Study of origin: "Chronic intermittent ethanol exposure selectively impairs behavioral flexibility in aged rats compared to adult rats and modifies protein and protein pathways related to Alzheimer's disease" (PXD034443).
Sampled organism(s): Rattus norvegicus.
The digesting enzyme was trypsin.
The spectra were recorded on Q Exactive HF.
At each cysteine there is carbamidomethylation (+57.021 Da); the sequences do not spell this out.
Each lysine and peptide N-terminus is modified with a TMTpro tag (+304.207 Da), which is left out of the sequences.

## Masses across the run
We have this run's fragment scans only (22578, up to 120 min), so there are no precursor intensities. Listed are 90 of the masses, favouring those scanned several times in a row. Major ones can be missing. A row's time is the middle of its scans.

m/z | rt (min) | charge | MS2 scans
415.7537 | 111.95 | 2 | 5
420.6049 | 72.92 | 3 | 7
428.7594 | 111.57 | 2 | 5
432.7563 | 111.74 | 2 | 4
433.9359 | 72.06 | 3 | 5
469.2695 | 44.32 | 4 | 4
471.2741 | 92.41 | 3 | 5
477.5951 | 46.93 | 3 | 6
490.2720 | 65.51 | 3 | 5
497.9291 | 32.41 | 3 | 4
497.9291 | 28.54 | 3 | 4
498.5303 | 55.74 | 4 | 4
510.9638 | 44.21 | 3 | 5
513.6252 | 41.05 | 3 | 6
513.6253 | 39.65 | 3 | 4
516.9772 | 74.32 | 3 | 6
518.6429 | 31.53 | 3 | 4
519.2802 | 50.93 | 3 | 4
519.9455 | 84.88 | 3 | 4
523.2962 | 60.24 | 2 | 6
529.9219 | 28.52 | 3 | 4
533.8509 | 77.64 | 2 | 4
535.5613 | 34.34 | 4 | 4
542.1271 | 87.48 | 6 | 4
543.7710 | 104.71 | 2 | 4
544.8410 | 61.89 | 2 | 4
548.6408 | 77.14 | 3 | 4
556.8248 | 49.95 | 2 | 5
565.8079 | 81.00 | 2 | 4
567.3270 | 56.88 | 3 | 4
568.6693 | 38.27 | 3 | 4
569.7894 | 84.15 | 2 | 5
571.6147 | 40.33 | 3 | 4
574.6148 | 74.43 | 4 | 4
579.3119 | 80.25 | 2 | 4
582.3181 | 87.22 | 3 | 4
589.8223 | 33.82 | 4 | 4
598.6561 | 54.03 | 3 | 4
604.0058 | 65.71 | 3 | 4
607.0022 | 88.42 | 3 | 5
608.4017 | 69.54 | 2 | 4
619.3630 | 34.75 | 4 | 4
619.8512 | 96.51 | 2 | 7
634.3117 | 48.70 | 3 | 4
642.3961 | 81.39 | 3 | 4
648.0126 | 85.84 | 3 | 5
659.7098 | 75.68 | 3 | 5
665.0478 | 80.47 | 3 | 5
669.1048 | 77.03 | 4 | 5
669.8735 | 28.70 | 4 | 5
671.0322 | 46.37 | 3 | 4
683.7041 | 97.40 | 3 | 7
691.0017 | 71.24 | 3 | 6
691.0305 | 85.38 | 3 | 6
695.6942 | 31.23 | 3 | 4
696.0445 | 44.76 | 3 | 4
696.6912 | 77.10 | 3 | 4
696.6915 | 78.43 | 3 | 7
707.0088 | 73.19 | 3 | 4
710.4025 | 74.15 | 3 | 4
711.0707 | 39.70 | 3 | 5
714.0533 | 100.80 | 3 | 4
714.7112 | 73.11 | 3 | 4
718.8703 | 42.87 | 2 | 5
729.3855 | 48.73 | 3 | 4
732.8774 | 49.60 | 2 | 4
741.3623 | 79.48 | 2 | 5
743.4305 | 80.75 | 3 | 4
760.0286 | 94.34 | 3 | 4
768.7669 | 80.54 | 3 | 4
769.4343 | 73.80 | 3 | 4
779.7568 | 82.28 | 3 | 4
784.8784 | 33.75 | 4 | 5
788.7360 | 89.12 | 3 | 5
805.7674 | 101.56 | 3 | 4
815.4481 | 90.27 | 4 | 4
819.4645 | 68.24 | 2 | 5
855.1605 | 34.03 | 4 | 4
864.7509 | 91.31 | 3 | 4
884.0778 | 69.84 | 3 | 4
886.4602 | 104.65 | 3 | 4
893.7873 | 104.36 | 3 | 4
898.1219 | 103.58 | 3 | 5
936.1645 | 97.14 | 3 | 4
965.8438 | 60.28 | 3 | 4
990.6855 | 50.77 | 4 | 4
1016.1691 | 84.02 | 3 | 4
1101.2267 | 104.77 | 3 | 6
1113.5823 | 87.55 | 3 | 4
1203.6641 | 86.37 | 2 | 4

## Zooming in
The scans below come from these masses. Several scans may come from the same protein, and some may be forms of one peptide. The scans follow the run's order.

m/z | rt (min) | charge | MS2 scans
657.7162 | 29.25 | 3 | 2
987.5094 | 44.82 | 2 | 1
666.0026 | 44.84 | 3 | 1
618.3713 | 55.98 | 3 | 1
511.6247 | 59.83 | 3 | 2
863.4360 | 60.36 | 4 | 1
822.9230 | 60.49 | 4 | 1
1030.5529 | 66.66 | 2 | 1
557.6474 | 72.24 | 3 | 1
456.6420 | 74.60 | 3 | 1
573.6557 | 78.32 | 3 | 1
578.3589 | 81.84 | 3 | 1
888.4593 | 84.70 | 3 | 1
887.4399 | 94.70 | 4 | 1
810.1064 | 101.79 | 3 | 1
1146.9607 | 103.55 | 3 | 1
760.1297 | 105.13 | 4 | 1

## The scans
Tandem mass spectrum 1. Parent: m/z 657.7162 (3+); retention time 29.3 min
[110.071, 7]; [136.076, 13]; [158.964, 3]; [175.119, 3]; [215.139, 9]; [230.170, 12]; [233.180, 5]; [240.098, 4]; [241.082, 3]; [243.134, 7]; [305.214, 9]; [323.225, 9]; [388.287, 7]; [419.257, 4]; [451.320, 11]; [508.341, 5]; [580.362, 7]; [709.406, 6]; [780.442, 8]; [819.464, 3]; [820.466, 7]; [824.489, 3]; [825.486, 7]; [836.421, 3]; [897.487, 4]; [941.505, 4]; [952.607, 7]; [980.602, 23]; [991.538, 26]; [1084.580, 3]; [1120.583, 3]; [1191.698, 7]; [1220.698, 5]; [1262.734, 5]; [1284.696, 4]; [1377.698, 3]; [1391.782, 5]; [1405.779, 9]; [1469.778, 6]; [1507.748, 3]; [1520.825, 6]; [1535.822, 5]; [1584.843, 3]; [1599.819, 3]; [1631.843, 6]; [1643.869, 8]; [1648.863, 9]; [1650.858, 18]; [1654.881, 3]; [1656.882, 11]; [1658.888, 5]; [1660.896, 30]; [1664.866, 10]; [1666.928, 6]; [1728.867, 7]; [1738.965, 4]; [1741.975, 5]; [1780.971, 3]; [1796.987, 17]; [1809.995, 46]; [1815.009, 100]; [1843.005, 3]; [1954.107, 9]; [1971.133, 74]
Peak annotations: y1 +K at 451.320, y2 +E at 580.362, y3 +E at 709.406, y4 +A at 780.442, y6 +PN at 991.538, y7 +E at 1120.583, b1 +N at 419.257, b3 +KE at 980.602, b5 +PN at 1191.698, b6 +A at 1262.734, b7 +E at 1391.782, b8 +E at 1520.825, a3 at 952.607, p at 1971.133, whole tag at 305.214
Putative peptide: NKEPNAEEK, firm

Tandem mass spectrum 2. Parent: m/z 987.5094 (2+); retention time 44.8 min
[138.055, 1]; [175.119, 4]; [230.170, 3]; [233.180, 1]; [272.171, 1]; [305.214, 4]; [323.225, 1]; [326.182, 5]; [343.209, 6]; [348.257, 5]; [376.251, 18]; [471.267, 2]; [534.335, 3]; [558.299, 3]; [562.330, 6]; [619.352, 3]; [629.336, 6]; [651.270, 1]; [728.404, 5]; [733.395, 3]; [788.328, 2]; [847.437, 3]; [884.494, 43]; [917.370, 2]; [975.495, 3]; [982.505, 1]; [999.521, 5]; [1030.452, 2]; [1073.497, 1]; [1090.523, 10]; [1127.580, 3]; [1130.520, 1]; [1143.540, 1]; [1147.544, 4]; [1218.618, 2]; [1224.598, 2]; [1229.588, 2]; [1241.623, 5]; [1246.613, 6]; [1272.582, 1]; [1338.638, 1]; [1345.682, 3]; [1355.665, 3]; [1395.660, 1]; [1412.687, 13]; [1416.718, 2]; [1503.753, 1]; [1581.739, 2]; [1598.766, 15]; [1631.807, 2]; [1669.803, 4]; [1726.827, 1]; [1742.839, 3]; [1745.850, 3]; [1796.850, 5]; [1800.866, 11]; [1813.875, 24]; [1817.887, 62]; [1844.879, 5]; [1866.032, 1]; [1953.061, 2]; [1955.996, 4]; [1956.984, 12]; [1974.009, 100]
Peak annotations: y1 +R at 175.119, y3 +PA at 343.209, y4 +Q at 471.267, y5 +S at 558.299, y6 +A at 629.336, y7 +V at 728.404, y9 +GV at 884.494, y10 +D at 999.521, y11 +Q at 1127.580, y12 +N at 1241.623, y13 +N at 1355.665, y14 +G at 1412.687, y15 +W at 1598.766, b1 +A at 376.251, b2 +W at 562.330, b3 +G at 619.352, b4 +N at 733.395, b5 +N at 847.437, b6 +Q at 975.495, b7 +D at 1090.523, b8 +G at 1147.544, b9 +V at 1246.613, b10 +V at 1345.682, b11 +A at 1416.718, b12 +S at 1503.753, b13 +Q at 1631.807, y3-NH3 at 326.182, y12-NH3 at 1224.598, y13-NH3 at 1338.638, y14-NH3 at 1395.660, y15-NH3 at 1581.739, b7-NH3 at 1073.497, b8-NH3 at 1130.520, b9-NH3 at 1229.588, a1 at 348.257, a2 at 534.335, a9 at 1218.618, p at 1974.009, whole tag at 305.214
Putative peptide: AWGNNQDGVVASQPAR, firm

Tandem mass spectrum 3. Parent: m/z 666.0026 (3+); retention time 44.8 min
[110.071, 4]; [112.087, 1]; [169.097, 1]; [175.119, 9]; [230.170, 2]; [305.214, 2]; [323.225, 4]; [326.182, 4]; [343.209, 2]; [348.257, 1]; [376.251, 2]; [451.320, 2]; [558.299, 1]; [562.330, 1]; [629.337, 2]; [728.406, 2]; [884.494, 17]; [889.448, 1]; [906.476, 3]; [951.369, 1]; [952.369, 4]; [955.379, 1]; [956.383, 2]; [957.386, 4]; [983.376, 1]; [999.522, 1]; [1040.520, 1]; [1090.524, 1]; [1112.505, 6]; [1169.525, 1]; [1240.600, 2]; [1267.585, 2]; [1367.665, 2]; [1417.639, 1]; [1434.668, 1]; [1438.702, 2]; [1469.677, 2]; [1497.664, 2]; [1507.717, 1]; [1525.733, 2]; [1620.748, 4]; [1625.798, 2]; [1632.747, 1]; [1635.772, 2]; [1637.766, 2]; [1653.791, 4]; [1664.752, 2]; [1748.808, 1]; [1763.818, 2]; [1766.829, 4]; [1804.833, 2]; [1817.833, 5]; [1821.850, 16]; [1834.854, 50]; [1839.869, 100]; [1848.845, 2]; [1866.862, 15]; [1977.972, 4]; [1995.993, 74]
Relative to scan 2, this peptide measures about 21.98 Da heavier. The peaks in common include scan 2's b1, b2, y1, y3, y5, y6, y7 and y9. Moved by the same mass: that scan's b7 to 1112.505, b8 to 1169.525, b10 to 1367.665, b11 to 1438.702, b12 to 1525.733.
Peak annotations: y1 +R at 175.119, y3 +PA at 343.209, y5 +SQ at 558.299, y6 +A at 629.337, y7 +V at 728.406, y9 +GV at 884.494, y14 at 1434.668, y15 +W at 1620.748, b1 +A at 376.251, b2 +W at 562.330, b7 at 1112.505, b8 +G at 1169.525, b10 +VV at 1367.665, b11 +A at 1438.702, b12 +S at 1525.733, b13 +Q at 1653.791, y3-NH3 at 326.182, y14-NH3 at 1417.639, b12-H2O at 1507.717, b13-H2O at 1635.772, a1 at 348.257, a13 at 1625.798, p at 1995.993, imm. R-NH3 at 112.087, whole tag at 305.214
Putative peptide: AWGNNQDGVVASQPAR plus a sodium ion in place of a proton (+21.982 Da), site not determined, good

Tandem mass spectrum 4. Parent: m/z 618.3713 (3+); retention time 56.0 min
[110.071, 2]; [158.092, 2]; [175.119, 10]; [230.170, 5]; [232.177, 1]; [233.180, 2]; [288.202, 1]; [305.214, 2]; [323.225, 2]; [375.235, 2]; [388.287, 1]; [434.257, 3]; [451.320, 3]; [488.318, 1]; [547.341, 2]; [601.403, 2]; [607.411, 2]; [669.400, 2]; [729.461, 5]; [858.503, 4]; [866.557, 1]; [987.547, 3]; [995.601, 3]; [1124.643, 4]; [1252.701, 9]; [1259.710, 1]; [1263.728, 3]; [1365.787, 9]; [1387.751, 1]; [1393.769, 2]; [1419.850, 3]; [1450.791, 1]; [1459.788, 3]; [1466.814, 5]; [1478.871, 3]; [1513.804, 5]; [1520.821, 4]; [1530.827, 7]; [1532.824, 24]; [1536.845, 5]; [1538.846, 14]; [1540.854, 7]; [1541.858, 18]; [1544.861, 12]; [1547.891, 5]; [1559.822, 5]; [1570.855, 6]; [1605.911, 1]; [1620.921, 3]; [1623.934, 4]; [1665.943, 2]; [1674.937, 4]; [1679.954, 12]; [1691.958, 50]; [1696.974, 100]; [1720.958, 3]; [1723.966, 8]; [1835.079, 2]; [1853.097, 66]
Peak annotations: y1 +R at 175.119, y2 +L at 288.202, y3 +S at 375.235, y4 +L at 488.318, y5 +L at 601.403, y6 +Q at 729.461, y7 +E at 858.503, y8 +E at 987.547, y9 +K at 1419.850, b1 +E at 434.257, b2 +K at 866.557, b3 +E at 995.601, b4 +E at 1124.643, b5 +Q at 1252.701, b6 +L at 1365.787, b7 +L at 1478.871, y1-NH3 at 158.092, b8-H2O at 1547.891, p at 1853.097, whole tag at 305.214
Putative peptide: EKEEQLLSLR, firm

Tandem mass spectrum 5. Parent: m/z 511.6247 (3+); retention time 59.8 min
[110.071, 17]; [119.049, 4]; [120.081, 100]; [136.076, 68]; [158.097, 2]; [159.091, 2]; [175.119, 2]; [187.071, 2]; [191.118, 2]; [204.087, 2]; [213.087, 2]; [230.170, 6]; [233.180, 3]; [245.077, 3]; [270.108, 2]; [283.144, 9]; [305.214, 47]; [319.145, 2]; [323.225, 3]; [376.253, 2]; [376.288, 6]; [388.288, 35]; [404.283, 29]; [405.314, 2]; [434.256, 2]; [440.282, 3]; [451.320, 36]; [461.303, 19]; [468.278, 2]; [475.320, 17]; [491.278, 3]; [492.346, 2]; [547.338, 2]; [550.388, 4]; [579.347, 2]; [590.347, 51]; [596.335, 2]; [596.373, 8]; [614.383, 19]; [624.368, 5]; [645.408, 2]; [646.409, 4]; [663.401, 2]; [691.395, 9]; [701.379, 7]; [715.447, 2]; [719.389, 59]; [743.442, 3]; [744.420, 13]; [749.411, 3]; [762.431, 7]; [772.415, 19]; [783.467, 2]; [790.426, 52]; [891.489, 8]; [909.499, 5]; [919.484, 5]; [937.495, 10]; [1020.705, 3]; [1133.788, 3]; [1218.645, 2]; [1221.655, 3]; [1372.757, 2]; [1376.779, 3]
Peak annotations: none made
Putative peptide: unknown

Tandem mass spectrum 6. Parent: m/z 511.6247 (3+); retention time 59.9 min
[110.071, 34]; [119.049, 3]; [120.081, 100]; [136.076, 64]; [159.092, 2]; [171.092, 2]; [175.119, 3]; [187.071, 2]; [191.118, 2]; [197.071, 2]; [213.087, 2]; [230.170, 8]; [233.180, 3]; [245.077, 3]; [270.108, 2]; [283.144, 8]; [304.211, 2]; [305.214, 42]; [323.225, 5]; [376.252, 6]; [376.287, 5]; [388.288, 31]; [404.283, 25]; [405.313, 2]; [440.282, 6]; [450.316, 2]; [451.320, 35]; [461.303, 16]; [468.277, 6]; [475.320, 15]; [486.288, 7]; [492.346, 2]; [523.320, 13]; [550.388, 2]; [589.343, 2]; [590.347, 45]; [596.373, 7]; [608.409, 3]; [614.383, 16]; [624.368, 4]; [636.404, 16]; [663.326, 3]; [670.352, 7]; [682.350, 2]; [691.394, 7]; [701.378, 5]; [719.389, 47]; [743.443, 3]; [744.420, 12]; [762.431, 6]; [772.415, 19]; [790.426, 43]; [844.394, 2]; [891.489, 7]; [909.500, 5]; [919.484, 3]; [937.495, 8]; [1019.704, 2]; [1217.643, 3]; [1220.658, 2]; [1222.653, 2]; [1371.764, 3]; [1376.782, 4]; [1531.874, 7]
Peak annotations: none made
Putative peptide: no peptide assigned

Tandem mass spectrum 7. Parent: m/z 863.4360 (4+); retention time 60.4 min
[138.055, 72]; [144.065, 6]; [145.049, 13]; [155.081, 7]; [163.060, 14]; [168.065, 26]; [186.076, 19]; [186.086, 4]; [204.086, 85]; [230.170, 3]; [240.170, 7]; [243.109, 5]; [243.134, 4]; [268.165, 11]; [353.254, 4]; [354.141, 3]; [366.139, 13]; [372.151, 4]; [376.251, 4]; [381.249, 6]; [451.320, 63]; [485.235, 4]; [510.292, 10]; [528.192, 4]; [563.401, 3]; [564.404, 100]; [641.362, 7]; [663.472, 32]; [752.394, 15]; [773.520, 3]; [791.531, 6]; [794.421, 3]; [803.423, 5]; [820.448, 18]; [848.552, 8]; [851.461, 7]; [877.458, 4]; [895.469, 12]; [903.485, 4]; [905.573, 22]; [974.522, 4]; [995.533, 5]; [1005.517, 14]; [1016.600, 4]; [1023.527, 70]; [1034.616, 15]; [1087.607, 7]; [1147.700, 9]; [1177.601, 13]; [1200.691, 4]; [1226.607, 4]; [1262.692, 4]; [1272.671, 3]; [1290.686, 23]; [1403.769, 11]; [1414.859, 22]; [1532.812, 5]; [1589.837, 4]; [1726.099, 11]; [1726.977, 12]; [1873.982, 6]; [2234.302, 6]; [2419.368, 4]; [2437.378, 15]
Peak annotations: y1 +K at 451.320, y2 +L at 564.404, y3 +V at 663.472, y4 +Q at 791.531, y5 +G at 848.552, y6 +G at 905.573, y7 +E at 1034.616, y8 +I at 1147.700, y11 +PGI at 1414.859, b1 +A at 376.251, b5 at 820.448, b7 +PG at 974.522, b8 +I at 1087.607, b9 +I at 1200.691, y4-H2O at 773.520, y7-H2O at 1016.600, b5-NH3 at 803.423, oxonium HexNAc fragment at 138.055, oxonium HexNAc fragment at 144.065, oxonium HexNAc-2H2O at 168.065, oxonium HexNAc-H2O at 186.076, oxonium HexNAc at 204.086, oxonium HexHexNAc at 366.139, oxonium Hex2HexNAc at 528.192, Y0 at 2234.302, Y1 at 2437.378, internal PG at 155.081, internal GQ at 186.086, internal GGQ at 243.109, internal IE at 243.134, internal PGI at 268.165, internal EGGQ at 372.151, internal PGII at 381.249, internal PGIIE at 510.292
Putative peptide: AN[Glycan:HexNAc2Hex5]TTQPGIIEGGQVLK, good

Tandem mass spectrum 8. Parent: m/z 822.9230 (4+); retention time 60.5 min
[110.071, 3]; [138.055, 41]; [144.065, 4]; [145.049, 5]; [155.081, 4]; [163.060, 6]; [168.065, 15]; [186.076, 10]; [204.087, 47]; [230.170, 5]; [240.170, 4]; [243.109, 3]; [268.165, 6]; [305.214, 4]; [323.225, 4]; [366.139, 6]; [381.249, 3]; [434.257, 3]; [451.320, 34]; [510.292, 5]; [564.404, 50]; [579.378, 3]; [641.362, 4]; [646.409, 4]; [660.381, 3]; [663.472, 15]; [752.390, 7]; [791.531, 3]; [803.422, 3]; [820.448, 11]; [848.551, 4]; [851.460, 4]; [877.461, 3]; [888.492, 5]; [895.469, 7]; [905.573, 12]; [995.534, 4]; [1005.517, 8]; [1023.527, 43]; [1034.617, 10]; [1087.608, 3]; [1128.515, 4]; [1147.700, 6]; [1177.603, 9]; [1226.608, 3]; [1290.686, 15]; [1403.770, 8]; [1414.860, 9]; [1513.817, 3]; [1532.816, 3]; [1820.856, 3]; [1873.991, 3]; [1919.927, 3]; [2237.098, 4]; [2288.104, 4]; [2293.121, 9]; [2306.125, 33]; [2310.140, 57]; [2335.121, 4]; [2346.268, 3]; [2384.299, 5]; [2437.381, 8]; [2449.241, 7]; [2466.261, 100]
Peak annotations: none made
Putative peptide: not identified

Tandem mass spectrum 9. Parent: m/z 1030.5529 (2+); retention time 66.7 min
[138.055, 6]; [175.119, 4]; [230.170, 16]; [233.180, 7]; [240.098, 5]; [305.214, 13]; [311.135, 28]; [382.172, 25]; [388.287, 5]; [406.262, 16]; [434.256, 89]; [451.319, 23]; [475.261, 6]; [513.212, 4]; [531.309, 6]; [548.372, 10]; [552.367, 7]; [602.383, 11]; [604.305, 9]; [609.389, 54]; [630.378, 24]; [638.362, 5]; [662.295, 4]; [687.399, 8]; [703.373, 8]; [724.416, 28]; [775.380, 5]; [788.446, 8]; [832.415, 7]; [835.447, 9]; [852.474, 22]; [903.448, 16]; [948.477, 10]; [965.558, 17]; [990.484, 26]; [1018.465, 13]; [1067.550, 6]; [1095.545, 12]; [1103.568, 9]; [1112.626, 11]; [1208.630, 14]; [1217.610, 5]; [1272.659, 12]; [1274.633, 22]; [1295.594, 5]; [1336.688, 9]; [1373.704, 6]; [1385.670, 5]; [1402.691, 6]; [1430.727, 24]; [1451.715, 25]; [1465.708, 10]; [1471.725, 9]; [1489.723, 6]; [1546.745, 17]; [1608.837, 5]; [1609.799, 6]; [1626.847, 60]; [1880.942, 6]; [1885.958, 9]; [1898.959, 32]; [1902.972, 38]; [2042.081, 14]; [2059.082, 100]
Peak annotations: y1 +K at 451.319, y2 +T at 552.367, y3 +G at 609.389, y4 +D at 724.416, y5 +Q at 852.474, y6 +L at 965.558, y7 +F at 1112.626, y8 +C at 1272.659, y9 +T at 1373.704, y10 +G at 1430.727, y12 +PV at 1626.847, b1 +E at 434.256, b2 +P at 531.309, b3 +V at 630.378, b4 +G at 687.399, b5 +T at 788.446, b6 +C at 948.477, b7 +F at 1095.545, b8 +L at 1208.630, b9 +Q at 1336.688, b10 +D at 1451.715, y5-NH3 at 835.447, y12-H2O at 1608.837, a1 at 406.262, a3 at 602.383, a7 at 1067.550, internal PVGTCF at 662.295, whole tag at 305.214
Putative peptide: EPVGTCFLQDGTK, firm

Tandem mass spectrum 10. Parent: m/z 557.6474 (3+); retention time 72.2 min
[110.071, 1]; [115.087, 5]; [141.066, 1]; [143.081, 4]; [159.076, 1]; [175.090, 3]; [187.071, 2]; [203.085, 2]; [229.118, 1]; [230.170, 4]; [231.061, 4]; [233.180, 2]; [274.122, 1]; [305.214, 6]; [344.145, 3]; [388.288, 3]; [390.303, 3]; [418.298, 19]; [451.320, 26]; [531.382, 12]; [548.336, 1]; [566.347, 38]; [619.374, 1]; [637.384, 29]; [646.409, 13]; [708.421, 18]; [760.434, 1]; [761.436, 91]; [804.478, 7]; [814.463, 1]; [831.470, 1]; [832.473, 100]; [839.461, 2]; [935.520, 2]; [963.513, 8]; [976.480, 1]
Peak annotations: y1 +K at 451.320, y2 +D at 566.347, y3 +A at 637.384, y4 +A at 708.421, y5 +M at 839.461, b1 +L at 418.298, b2 +L at 531.382, b3 +D at 646.409, b4 +D at 761.436, b5 +A at 832.473, b6 +M at 963.513, y2-H2O at 548.336, y3-H2O at 619.374, b5-H2O at 814.463, a1 at 390.303, a5 at 804.478, a6 at 935.520, internal AA-CO at 115.087, internal AA at 143.081, internal DA-CO at 159.076, internal AM-CO at 175.090, internal DA at 187.071, internal AM at 203.085, internal LD at 229.118, internal DD at 231.061, internal AMA at 274.122, internal LDD at 344.145, whole tag at 305.214
Putative peptide: LLDDAMAADK, firm

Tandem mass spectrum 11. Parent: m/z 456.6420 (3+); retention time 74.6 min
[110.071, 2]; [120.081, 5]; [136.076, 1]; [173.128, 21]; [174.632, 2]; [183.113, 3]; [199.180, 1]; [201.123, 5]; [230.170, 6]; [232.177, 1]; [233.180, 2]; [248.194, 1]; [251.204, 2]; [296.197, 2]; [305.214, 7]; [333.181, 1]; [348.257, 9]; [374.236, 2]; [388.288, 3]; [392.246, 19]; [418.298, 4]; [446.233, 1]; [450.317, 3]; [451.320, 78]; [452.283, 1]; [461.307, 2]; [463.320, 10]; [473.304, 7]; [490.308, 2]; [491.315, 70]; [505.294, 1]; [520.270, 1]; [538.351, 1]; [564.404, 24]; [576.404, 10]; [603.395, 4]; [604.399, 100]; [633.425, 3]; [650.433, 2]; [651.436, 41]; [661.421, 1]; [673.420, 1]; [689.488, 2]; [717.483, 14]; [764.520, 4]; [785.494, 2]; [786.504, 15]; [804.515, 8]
Peak annotations: y1 +K at 451.320, y2 +L at 564.404, y3 +S at 651.436, y4 +I at 764.520, b1 +S at 392.246, b2 +V at 491.315, b3 +L at 604.399, b4 +I at 717.483, b5 +S at 804.515, y3-H2O at 633.425, b2-H2O at 473.304, b5-H2O at 786.504, a2 at 463.320, a3 at 576.404, a4 at 689.488, internal IS-CO at 173.128, internal IS-H2O at 183.113, internal IS at 201.123, whole tag at 305.214
Putative peptide: SVLISLK, fair; SVIISIK, speculative
These differ only by I and L, which have the same mass.

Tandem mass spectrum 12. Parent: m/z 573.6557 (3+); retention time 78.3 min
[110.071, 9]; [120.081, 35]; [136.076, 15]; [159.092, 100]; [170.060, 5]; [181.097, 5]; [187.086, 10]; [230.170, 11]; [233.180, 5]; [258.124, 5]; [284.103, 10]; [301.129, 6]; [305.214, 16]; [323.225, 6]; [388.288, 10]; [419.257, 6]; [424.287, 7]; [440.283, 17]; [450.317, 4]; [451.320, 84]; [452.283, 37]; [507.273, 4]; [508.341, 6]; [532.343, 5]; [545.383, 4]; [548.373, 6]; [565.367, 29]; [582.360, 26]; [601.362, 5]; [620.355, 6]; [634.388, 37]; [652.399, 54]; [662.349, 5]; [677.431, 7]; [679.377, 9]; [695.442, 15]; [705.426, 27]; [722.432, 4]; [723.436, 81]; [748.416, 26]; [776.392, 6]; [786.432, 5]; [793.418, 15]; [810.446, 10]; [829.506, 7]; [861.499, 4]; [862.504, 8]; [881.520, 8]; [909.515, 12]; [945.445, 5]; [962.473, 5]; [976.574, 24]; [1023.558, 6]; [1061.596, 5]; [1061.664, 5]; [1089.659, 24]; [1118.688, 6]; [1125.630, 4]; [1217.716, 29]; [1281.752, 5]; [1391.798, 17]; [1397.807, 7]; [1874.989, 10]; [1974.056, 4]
Peak annotations: y1 +K at 451.320, y2 +M at 582.360, y4 +NN at 810.446, b1 +F at 452.283, b2 +I at 565.367, b3 +S at 652.399, b4 +A at 723.436, b5 +W at 909.515, b6 +N at 1023.558, y3-NH3 at 679.377, y4-NH3 at 793.418, b3-H2O at 634.388, b4-H2O at 705.426, a1 at 424.287, a4 at 695.442, a5 at 881.520, internal AW at 258.124, internal WN at 301.129, imm. F at 120.081, imm. W at 159.092, whole tag at 305.214
Putative peptide: FISAWNNMK, firm

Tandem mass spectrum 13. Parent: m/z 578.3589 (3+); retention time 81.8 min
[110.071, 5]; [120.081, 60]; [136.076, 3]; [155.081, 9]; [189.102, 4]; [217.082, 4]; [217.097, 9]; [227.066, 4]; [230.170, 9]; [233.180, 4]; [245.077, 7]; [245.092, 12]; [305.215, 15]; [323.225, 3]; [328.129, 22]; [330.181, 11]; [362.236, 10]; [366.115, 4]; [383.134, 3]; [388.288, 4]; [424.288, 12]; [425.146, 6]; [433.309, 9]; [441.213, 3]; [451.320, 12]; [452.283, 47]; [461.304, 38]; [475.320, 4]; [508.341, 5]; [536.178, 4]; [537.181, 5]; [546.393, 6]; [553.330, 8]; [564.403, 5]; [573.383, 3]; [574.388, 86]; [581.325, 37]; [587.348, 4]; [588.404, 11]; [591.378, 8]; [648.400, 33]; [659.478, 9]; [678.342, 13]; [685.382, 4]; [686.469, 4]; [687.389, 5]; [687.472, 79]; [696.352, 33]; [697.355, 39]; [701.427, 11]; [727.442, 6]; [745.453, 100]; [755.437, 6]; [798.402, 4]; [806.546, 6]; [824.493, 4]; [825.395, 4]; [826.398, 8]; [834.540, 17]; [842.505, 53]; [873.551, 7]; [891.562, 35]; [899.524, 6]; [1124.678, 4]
Peak annotations: y1 +K at 451.320, y2 +G at 508.341, y3 +T[Dehydrated] at 591.378, y4 +G at 648.400, y5 +P at 745.453, y6 +P at 842.505, y7 +G at 899.524, b1 +G at 362.236, b2 +V at 461.304, b3 +L at 574.388, b4 +L at 687.472, b5 +F at 834.540, b6 +G at 891.562, y5-H2O at 727.442, y6-H2O at 824.493, b6-H2O at 873.551, b9-H2O at 1124.678, a2 at 433.309, a3 at 546.393, a4 at 659.478, a5 at 806.546, internal GP at 155.081, imm. F at 120.081, whole tag at 305.215
Putative peptide: GVLLFGPPGT[Dehydrated]GK, good

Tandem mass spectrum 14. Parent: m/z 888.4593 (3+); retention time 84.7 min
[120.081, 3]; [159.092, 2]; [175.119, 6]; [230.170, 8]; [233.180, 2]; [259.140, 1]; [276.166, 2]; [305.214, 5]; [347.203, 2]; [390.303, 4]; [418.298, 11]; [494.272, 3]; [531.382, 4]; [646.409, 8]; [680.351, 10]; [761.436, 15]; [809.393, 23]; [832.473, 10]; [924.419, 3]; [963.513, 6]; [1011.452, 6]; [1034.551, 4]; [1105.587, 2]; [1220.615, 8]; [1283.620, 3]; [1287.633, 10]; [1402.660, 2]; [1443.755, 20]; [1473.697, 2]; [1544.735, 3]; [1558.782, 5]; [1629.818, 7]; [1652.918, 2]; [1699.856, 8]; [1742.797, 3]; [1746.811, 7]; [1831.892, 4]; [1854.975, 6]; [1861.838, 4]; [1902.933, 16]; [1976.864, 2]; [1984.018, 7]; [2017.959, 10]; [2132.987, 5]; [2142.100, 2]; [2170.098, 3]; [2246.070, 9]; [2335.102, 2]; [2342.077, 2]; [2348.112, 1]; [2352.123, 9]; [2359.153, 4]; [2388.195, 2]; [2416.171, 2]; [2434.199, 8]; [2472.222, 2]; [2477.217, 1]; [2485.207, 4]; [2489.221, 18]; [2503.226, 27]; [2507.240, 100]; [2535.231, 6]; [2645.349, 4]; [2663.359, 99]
Against scan 10, the neutral mass is about 992.44 Da heavier. Shared peaks include that scan's b1, b2, b3, b4, b5 and b6. Shifted by that mass: scan 10's y1 to 1443.755 (y9 here), y2 to 1558.782 (y10 here), y3 to 1629.818 (y11 here), y5 to 1831.892 (y13 here).
Peak annotations: y1 +R at 175.119, y2 +T at 276.166, y3 +A at 347.203, y4 +F at 494.272, y5 +W at 680.351, y6 +E at 809.393, y7 +D at 924.419, y8 +S at 1011.452, y9 +K at 1443.755, y10 +D at 1558.782, y11 +A at 1629.818, y13 +MA at 1831.892, y14 +A at 1902.933, y15 +D at 2017.959, y16 +D at 2132.987, y17 +L at 2246.070, b1 +L at 418.298, b2 +L at 531.382, b3 +D at 646.409, b4 +D at 761.436, b5 +A at 832.473, b6 +M at 963.513, b7 +A at 1034.551, b8 +A at 1105.587, b9 +D at 1220.615, b10 +K at 1652.918, b12 +SD at 1854.975, b13 +E at 1984.018, b14 +W at 2170.098, b16 +FA at 2388.195, y2-NH3 at 259.140, b17-NH3 at 2472.222, a1 at 390.303, a14 at 2142.100, p at 2663.359, imm. F at 120.081, imm. W at 159.092, whole tag at 305.214
Putative peptide: LLDDAMAADKSDEWFATR, firm

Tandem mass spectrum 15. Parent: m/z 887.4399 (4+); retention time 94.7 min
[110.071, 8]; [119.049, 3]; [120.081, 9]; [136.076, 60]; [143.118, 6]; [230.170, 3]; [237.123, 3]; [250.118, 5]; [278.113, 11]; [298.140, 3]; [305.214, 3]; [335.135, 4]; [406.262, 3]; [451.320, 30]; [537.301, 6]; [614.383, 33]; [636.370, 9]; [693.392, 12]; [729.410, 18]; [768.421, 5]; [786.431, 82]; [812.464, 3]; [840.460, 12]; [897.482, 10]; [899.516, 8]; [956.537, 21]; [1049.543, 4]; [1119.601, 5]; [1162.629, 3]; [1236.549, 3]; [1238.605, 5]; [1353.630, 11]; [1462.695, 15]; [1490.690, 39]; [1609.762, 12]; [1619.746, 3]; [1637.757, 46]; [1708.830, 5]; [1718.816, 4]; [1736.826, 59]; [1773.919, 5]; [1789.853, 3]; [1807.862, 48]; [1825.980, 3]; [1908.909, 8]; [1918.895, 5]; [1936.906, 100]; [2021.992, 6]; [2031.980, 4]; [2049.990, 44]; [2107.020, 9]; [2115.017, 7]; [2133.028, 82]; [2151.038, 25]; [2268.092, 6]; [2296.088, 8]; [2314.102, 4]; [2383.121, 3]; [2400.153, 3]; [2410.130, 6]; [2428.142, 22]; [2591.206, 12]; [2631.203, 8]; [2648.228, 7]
Peak annotations: y1 +K at 451.320, y2 +Y at 614.383, y3 +D at 729.410, y4 +G at 786.431, y5 +I at 899.516, y6 +G at 956.537, y7 +Y at 1119.601, b1 +T at 406.262, b2 +M at 537.301, b3 +V at 636.370, b4 +G at 693.392, b5 +F at 840.460, b6 +G at 897.482, b9 +PED at 1238.605, b10 +D at 1353.630, b11 +H at 1490.690, b12 +F at 1637.757, b13 +V at 1736.826, b14 +A at 1807.862, b15 +E at 1936.906, b16 +L at 2049.990, b17 +T at 2151.038, b18 +Y at 2314.102, b19 +N at 2428.142, b20 +Y at 2591.206, b21 +G at 2648.228, y4-H2O at 768.421, b12-H2O at 1619.746, b13-H2O at 1718.816, b14-H2O at 1789.853, b15-H2O at 1918.895, b16-H2O at 2031.980, b17-H2O at 2133.028, b18-H2O at 2296.088, b19-H2O at 2410.130, b21-NH3 at 2631.203, a5 at 812.464, a11 at 1462.695, a12 at 1609.762, a13 at 1708.830, a15 at 1908.909, a16 at 2021.992, a19 at 2400.153, internal YN-CO at 250.118, internal YN at 278.113, internal NYG at 335.135, imm. H at 110.071, imm. F at 120.081, imm. Y at 136.076, whole tag at 305.214
Putative peptide: TMVGFGPEDDHFVAELTYNYGIGDYK, firm

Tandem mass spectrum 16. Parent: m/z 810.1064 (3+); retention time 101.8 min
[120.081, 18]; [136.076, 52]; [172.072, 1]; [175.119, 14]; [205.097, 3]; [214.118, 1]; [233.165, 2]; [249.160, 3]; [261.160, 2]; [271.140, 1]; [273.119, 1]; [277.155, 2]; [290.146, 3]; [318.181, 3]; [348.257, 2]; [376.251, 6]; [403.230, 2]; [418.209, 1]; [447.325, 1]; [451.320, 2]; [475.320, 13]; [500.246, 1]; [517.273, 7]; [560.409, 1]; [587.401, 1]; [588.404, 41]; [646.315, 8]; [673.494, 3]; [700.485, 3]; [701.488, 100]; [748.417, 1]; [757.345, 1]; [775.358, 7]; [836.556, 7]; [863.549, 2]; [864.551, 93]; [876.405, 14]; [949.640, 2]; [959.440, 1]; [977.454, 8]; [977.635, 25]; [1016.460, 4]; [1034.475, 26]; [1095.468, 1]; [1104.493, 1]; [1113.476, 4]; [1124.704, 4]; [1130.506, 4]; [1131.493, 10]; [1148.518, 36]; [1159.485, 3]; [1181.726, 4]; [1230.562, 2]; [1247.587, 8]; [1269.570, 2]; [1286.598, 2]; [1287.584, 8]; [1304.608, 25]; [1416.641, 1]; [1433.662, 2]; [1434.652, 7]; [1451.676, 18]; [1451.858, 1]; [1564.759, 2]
Peak annotations: y1 +R at 175.119, y2 +D at 290.146, y3 +L at 403.230, y4 +N at 517.273, y5 +E at 646.315, y6 +E at 775.358, y7 +T at 876.405, y8 +T at 977.454, y9 +G at 1034.475, y10 +N at 1148.518, y11 +V at 1247.587, y12 +G at 1304.608, y13 +F at 1451.676, y14 +I at 1564.759, b1 +A at 376.251, b2 +V at 475.320, b3 +L at 588.404, b4 +L at 701.488, b5 +Y at 864.551, b6 +I at 977.635, b7 +F at 1124.704, b8 +G at 1181.726, b11 +VNG at 1451.858, y2-NH3 at 273.119, y4-NH3 at 500.246, y6-H2O at 757.345, y8-H2O at 959.440, y9-H2O at 1016.460, y10-H2O at 1130.506, y10-NH3 at 1131.493, y11-NH3 at 1230.562, y12-H2O at 1286.598, y12-NH3 at 1287.584, y13-H2O at 1433.662, y13-NH3 at 1434.652, a1 at 348.257, a2 at 447.325, a3 at 560.409, a4 at 673.494, a5 at 836.556, a6 at 949.640, internal NG at 172.072, internal FG at 205.097, internal VN at 214.118, internal IF-CO at 233.165, internal LY-CO at 249.160, internal IF at 261.160, internal GVN at 271.140, internal LY at 277.155, internal IFG at 318.181, internal FGVN at 418.209, imm. F at 120.081, imm. Y at 136.076
Putative peptide: AVLLYIFGVNGTTEENLDR, firm

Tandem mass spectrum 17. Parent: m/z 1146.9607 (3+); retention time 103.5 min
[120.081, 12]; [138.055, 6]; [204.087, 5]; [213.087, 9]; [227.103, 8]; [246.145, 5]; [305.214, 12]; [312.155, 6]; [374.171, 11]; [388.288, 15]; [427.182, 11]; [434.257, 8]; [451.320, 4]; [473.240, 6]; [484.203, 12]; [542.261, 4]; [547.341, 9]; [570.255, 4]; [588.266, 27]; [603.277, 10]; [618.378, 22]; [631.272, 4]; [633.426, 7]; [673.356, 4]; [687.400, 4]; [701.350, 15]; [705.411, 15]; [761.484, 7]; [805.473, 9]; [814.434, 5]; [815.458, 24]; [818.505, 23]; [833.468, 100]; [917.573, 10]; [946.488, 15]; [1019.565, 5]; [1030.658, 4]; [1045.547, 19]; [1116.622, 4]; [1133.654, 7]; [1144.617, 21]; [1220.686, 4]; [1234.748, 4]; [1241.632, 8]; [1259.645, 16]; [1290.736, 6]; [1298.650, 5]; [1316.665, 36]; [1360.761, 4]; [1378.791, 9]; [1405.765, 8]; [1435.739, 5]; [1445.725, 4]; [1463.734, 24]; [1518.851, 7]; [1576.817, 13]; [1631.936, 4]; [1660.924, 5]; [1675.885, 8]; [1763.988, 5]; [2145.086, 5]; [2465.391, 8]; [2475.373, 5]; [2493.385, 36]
Peak annotations: none made
Putative peptide: unknown

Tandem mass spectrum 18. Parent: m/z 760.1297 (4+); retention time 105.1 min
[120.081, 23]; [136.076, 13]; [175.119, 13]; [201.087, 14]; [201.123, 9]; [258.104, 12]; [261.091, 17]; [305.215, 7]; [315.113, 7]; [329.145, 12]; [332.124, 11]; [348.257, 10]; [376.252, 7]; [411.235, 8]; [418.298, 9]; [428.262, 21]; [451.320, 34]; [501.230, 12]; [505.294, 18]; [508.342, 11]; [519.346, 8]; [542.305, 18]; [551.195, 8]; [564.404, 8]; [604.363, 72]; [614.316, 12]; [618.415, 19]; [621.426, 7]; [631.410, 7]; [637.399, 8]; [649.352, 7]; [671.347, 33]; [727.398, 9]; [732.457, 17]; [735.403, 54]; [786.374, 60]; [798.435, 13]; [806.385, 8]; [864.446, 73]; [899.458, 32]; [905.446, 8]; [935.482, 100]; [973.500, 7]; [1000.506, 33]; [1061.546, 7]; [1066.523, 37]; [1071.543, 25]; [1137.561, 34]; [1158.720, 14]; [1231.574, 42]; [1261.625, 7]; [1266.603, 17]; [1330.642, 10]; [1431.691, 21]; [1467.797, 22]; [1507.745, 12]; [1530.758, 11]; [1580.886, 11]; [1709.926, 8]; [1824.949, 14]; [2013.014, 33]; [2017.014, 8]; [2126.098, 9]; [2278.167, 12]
Peak annotations: y1 +R at 175.119, y4 +PGV at 428.262, y5 +N at 542.305, y6 +E at 671.347, y7 +D at 786.374, y8 +L at 899.458, y9 +T at 1000.506, y10 +A at 1071.543, y11 +C at 1231.574, y12 +V at 1330.642, y13 +T at 1431.691, y14 +V at 1530.758, b2 +EA at 505.294, b3 +V at 604.363, b4 +M at 735.403, b5 +E at 864.446, b6 +A at 935.482, b7 +M at 1066.523, b8 +A at 1137.561, b9 +E at 1266.603, b11 +QI at 1507.745, y4-NH3 at 411.235, internal EA at 201.087, internal VT at 201.123, internal ME at 261.091, internal AEQ at 329.145, whole tag at 305.215
Putative peptide: EAVMEAMAEQIVTVCATLDENPGVR, good

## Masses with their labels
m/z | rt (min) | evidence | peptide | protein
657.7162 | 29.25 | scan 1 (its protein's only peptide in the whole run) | NKEPNAEEK | Dnajb5 (rests on one peptide)
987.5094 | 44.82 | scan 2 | AWGNNQDGVVASQPAR | Snap25
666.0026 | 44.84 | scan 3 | AWGNNQDGVVASQPAR with a sodium ion in place of a proton (+21.982 Da) (unlocalised) | Snap25
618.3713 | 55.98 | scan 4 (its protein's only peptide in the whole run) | EKEEQLLSLR | Prosapip1 (rests on one peptide)
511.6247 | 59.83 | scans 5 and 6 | unassigned | -
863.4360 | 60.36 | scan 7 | AN[Glycan:HexNAc2Hex5]TTQPGIIEGGQVLK | Itgav
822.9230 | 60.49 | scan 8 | unassigned | -
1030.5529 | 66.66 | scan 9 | EPVGTCFLQDGTK | Itgav
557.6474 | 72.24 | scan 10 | LLDDAMAADK | Glod4
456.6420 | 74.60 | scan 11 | SVLISLK (I or L uncertain) | Clta
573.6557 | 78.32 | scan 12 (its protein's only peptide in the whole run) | FISAWNNMK | Atg4c (rests on one peptide)
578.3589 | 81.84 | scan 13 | GVLLFGPPGT[Dehydrated]GK | Psmc2
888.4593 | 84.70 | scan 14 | LLDDAMAADKSDEWFATR | Glod4
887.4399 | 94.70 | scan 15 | TMVGFGPEDDHFVAELTYNYGIGDYK | Glod4
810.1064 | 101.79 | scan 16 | AVLLYIFGVNGTTEENLDR | Stxbp3
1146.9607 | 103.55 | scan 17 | unassigned | -
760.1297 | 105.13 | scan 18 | EAVMEAMAEQIVTVCATLDENPGVR | Stxbp3

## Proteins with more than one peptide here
- Scans 7 and 9: 2 peptides of Integrin subunit alpha V (Itgav, F1LZX9). These scans cover residues 73-88 and 153-165 of its 1043 residues.
- Scans 10, 14 and 15: 3 peptides of Glyoxalase domain-containing protein 4 (Glod4, Q5I0D1). These scans cover residues 56-81 and 274-291 of its 298 residues.
- Scans 16 and 18: 2 peptides of Syntaxin binding protein 3 (Stxbp3, Q99PV2). These scans cover residues 171-195 and 407-425 of its 593 residues.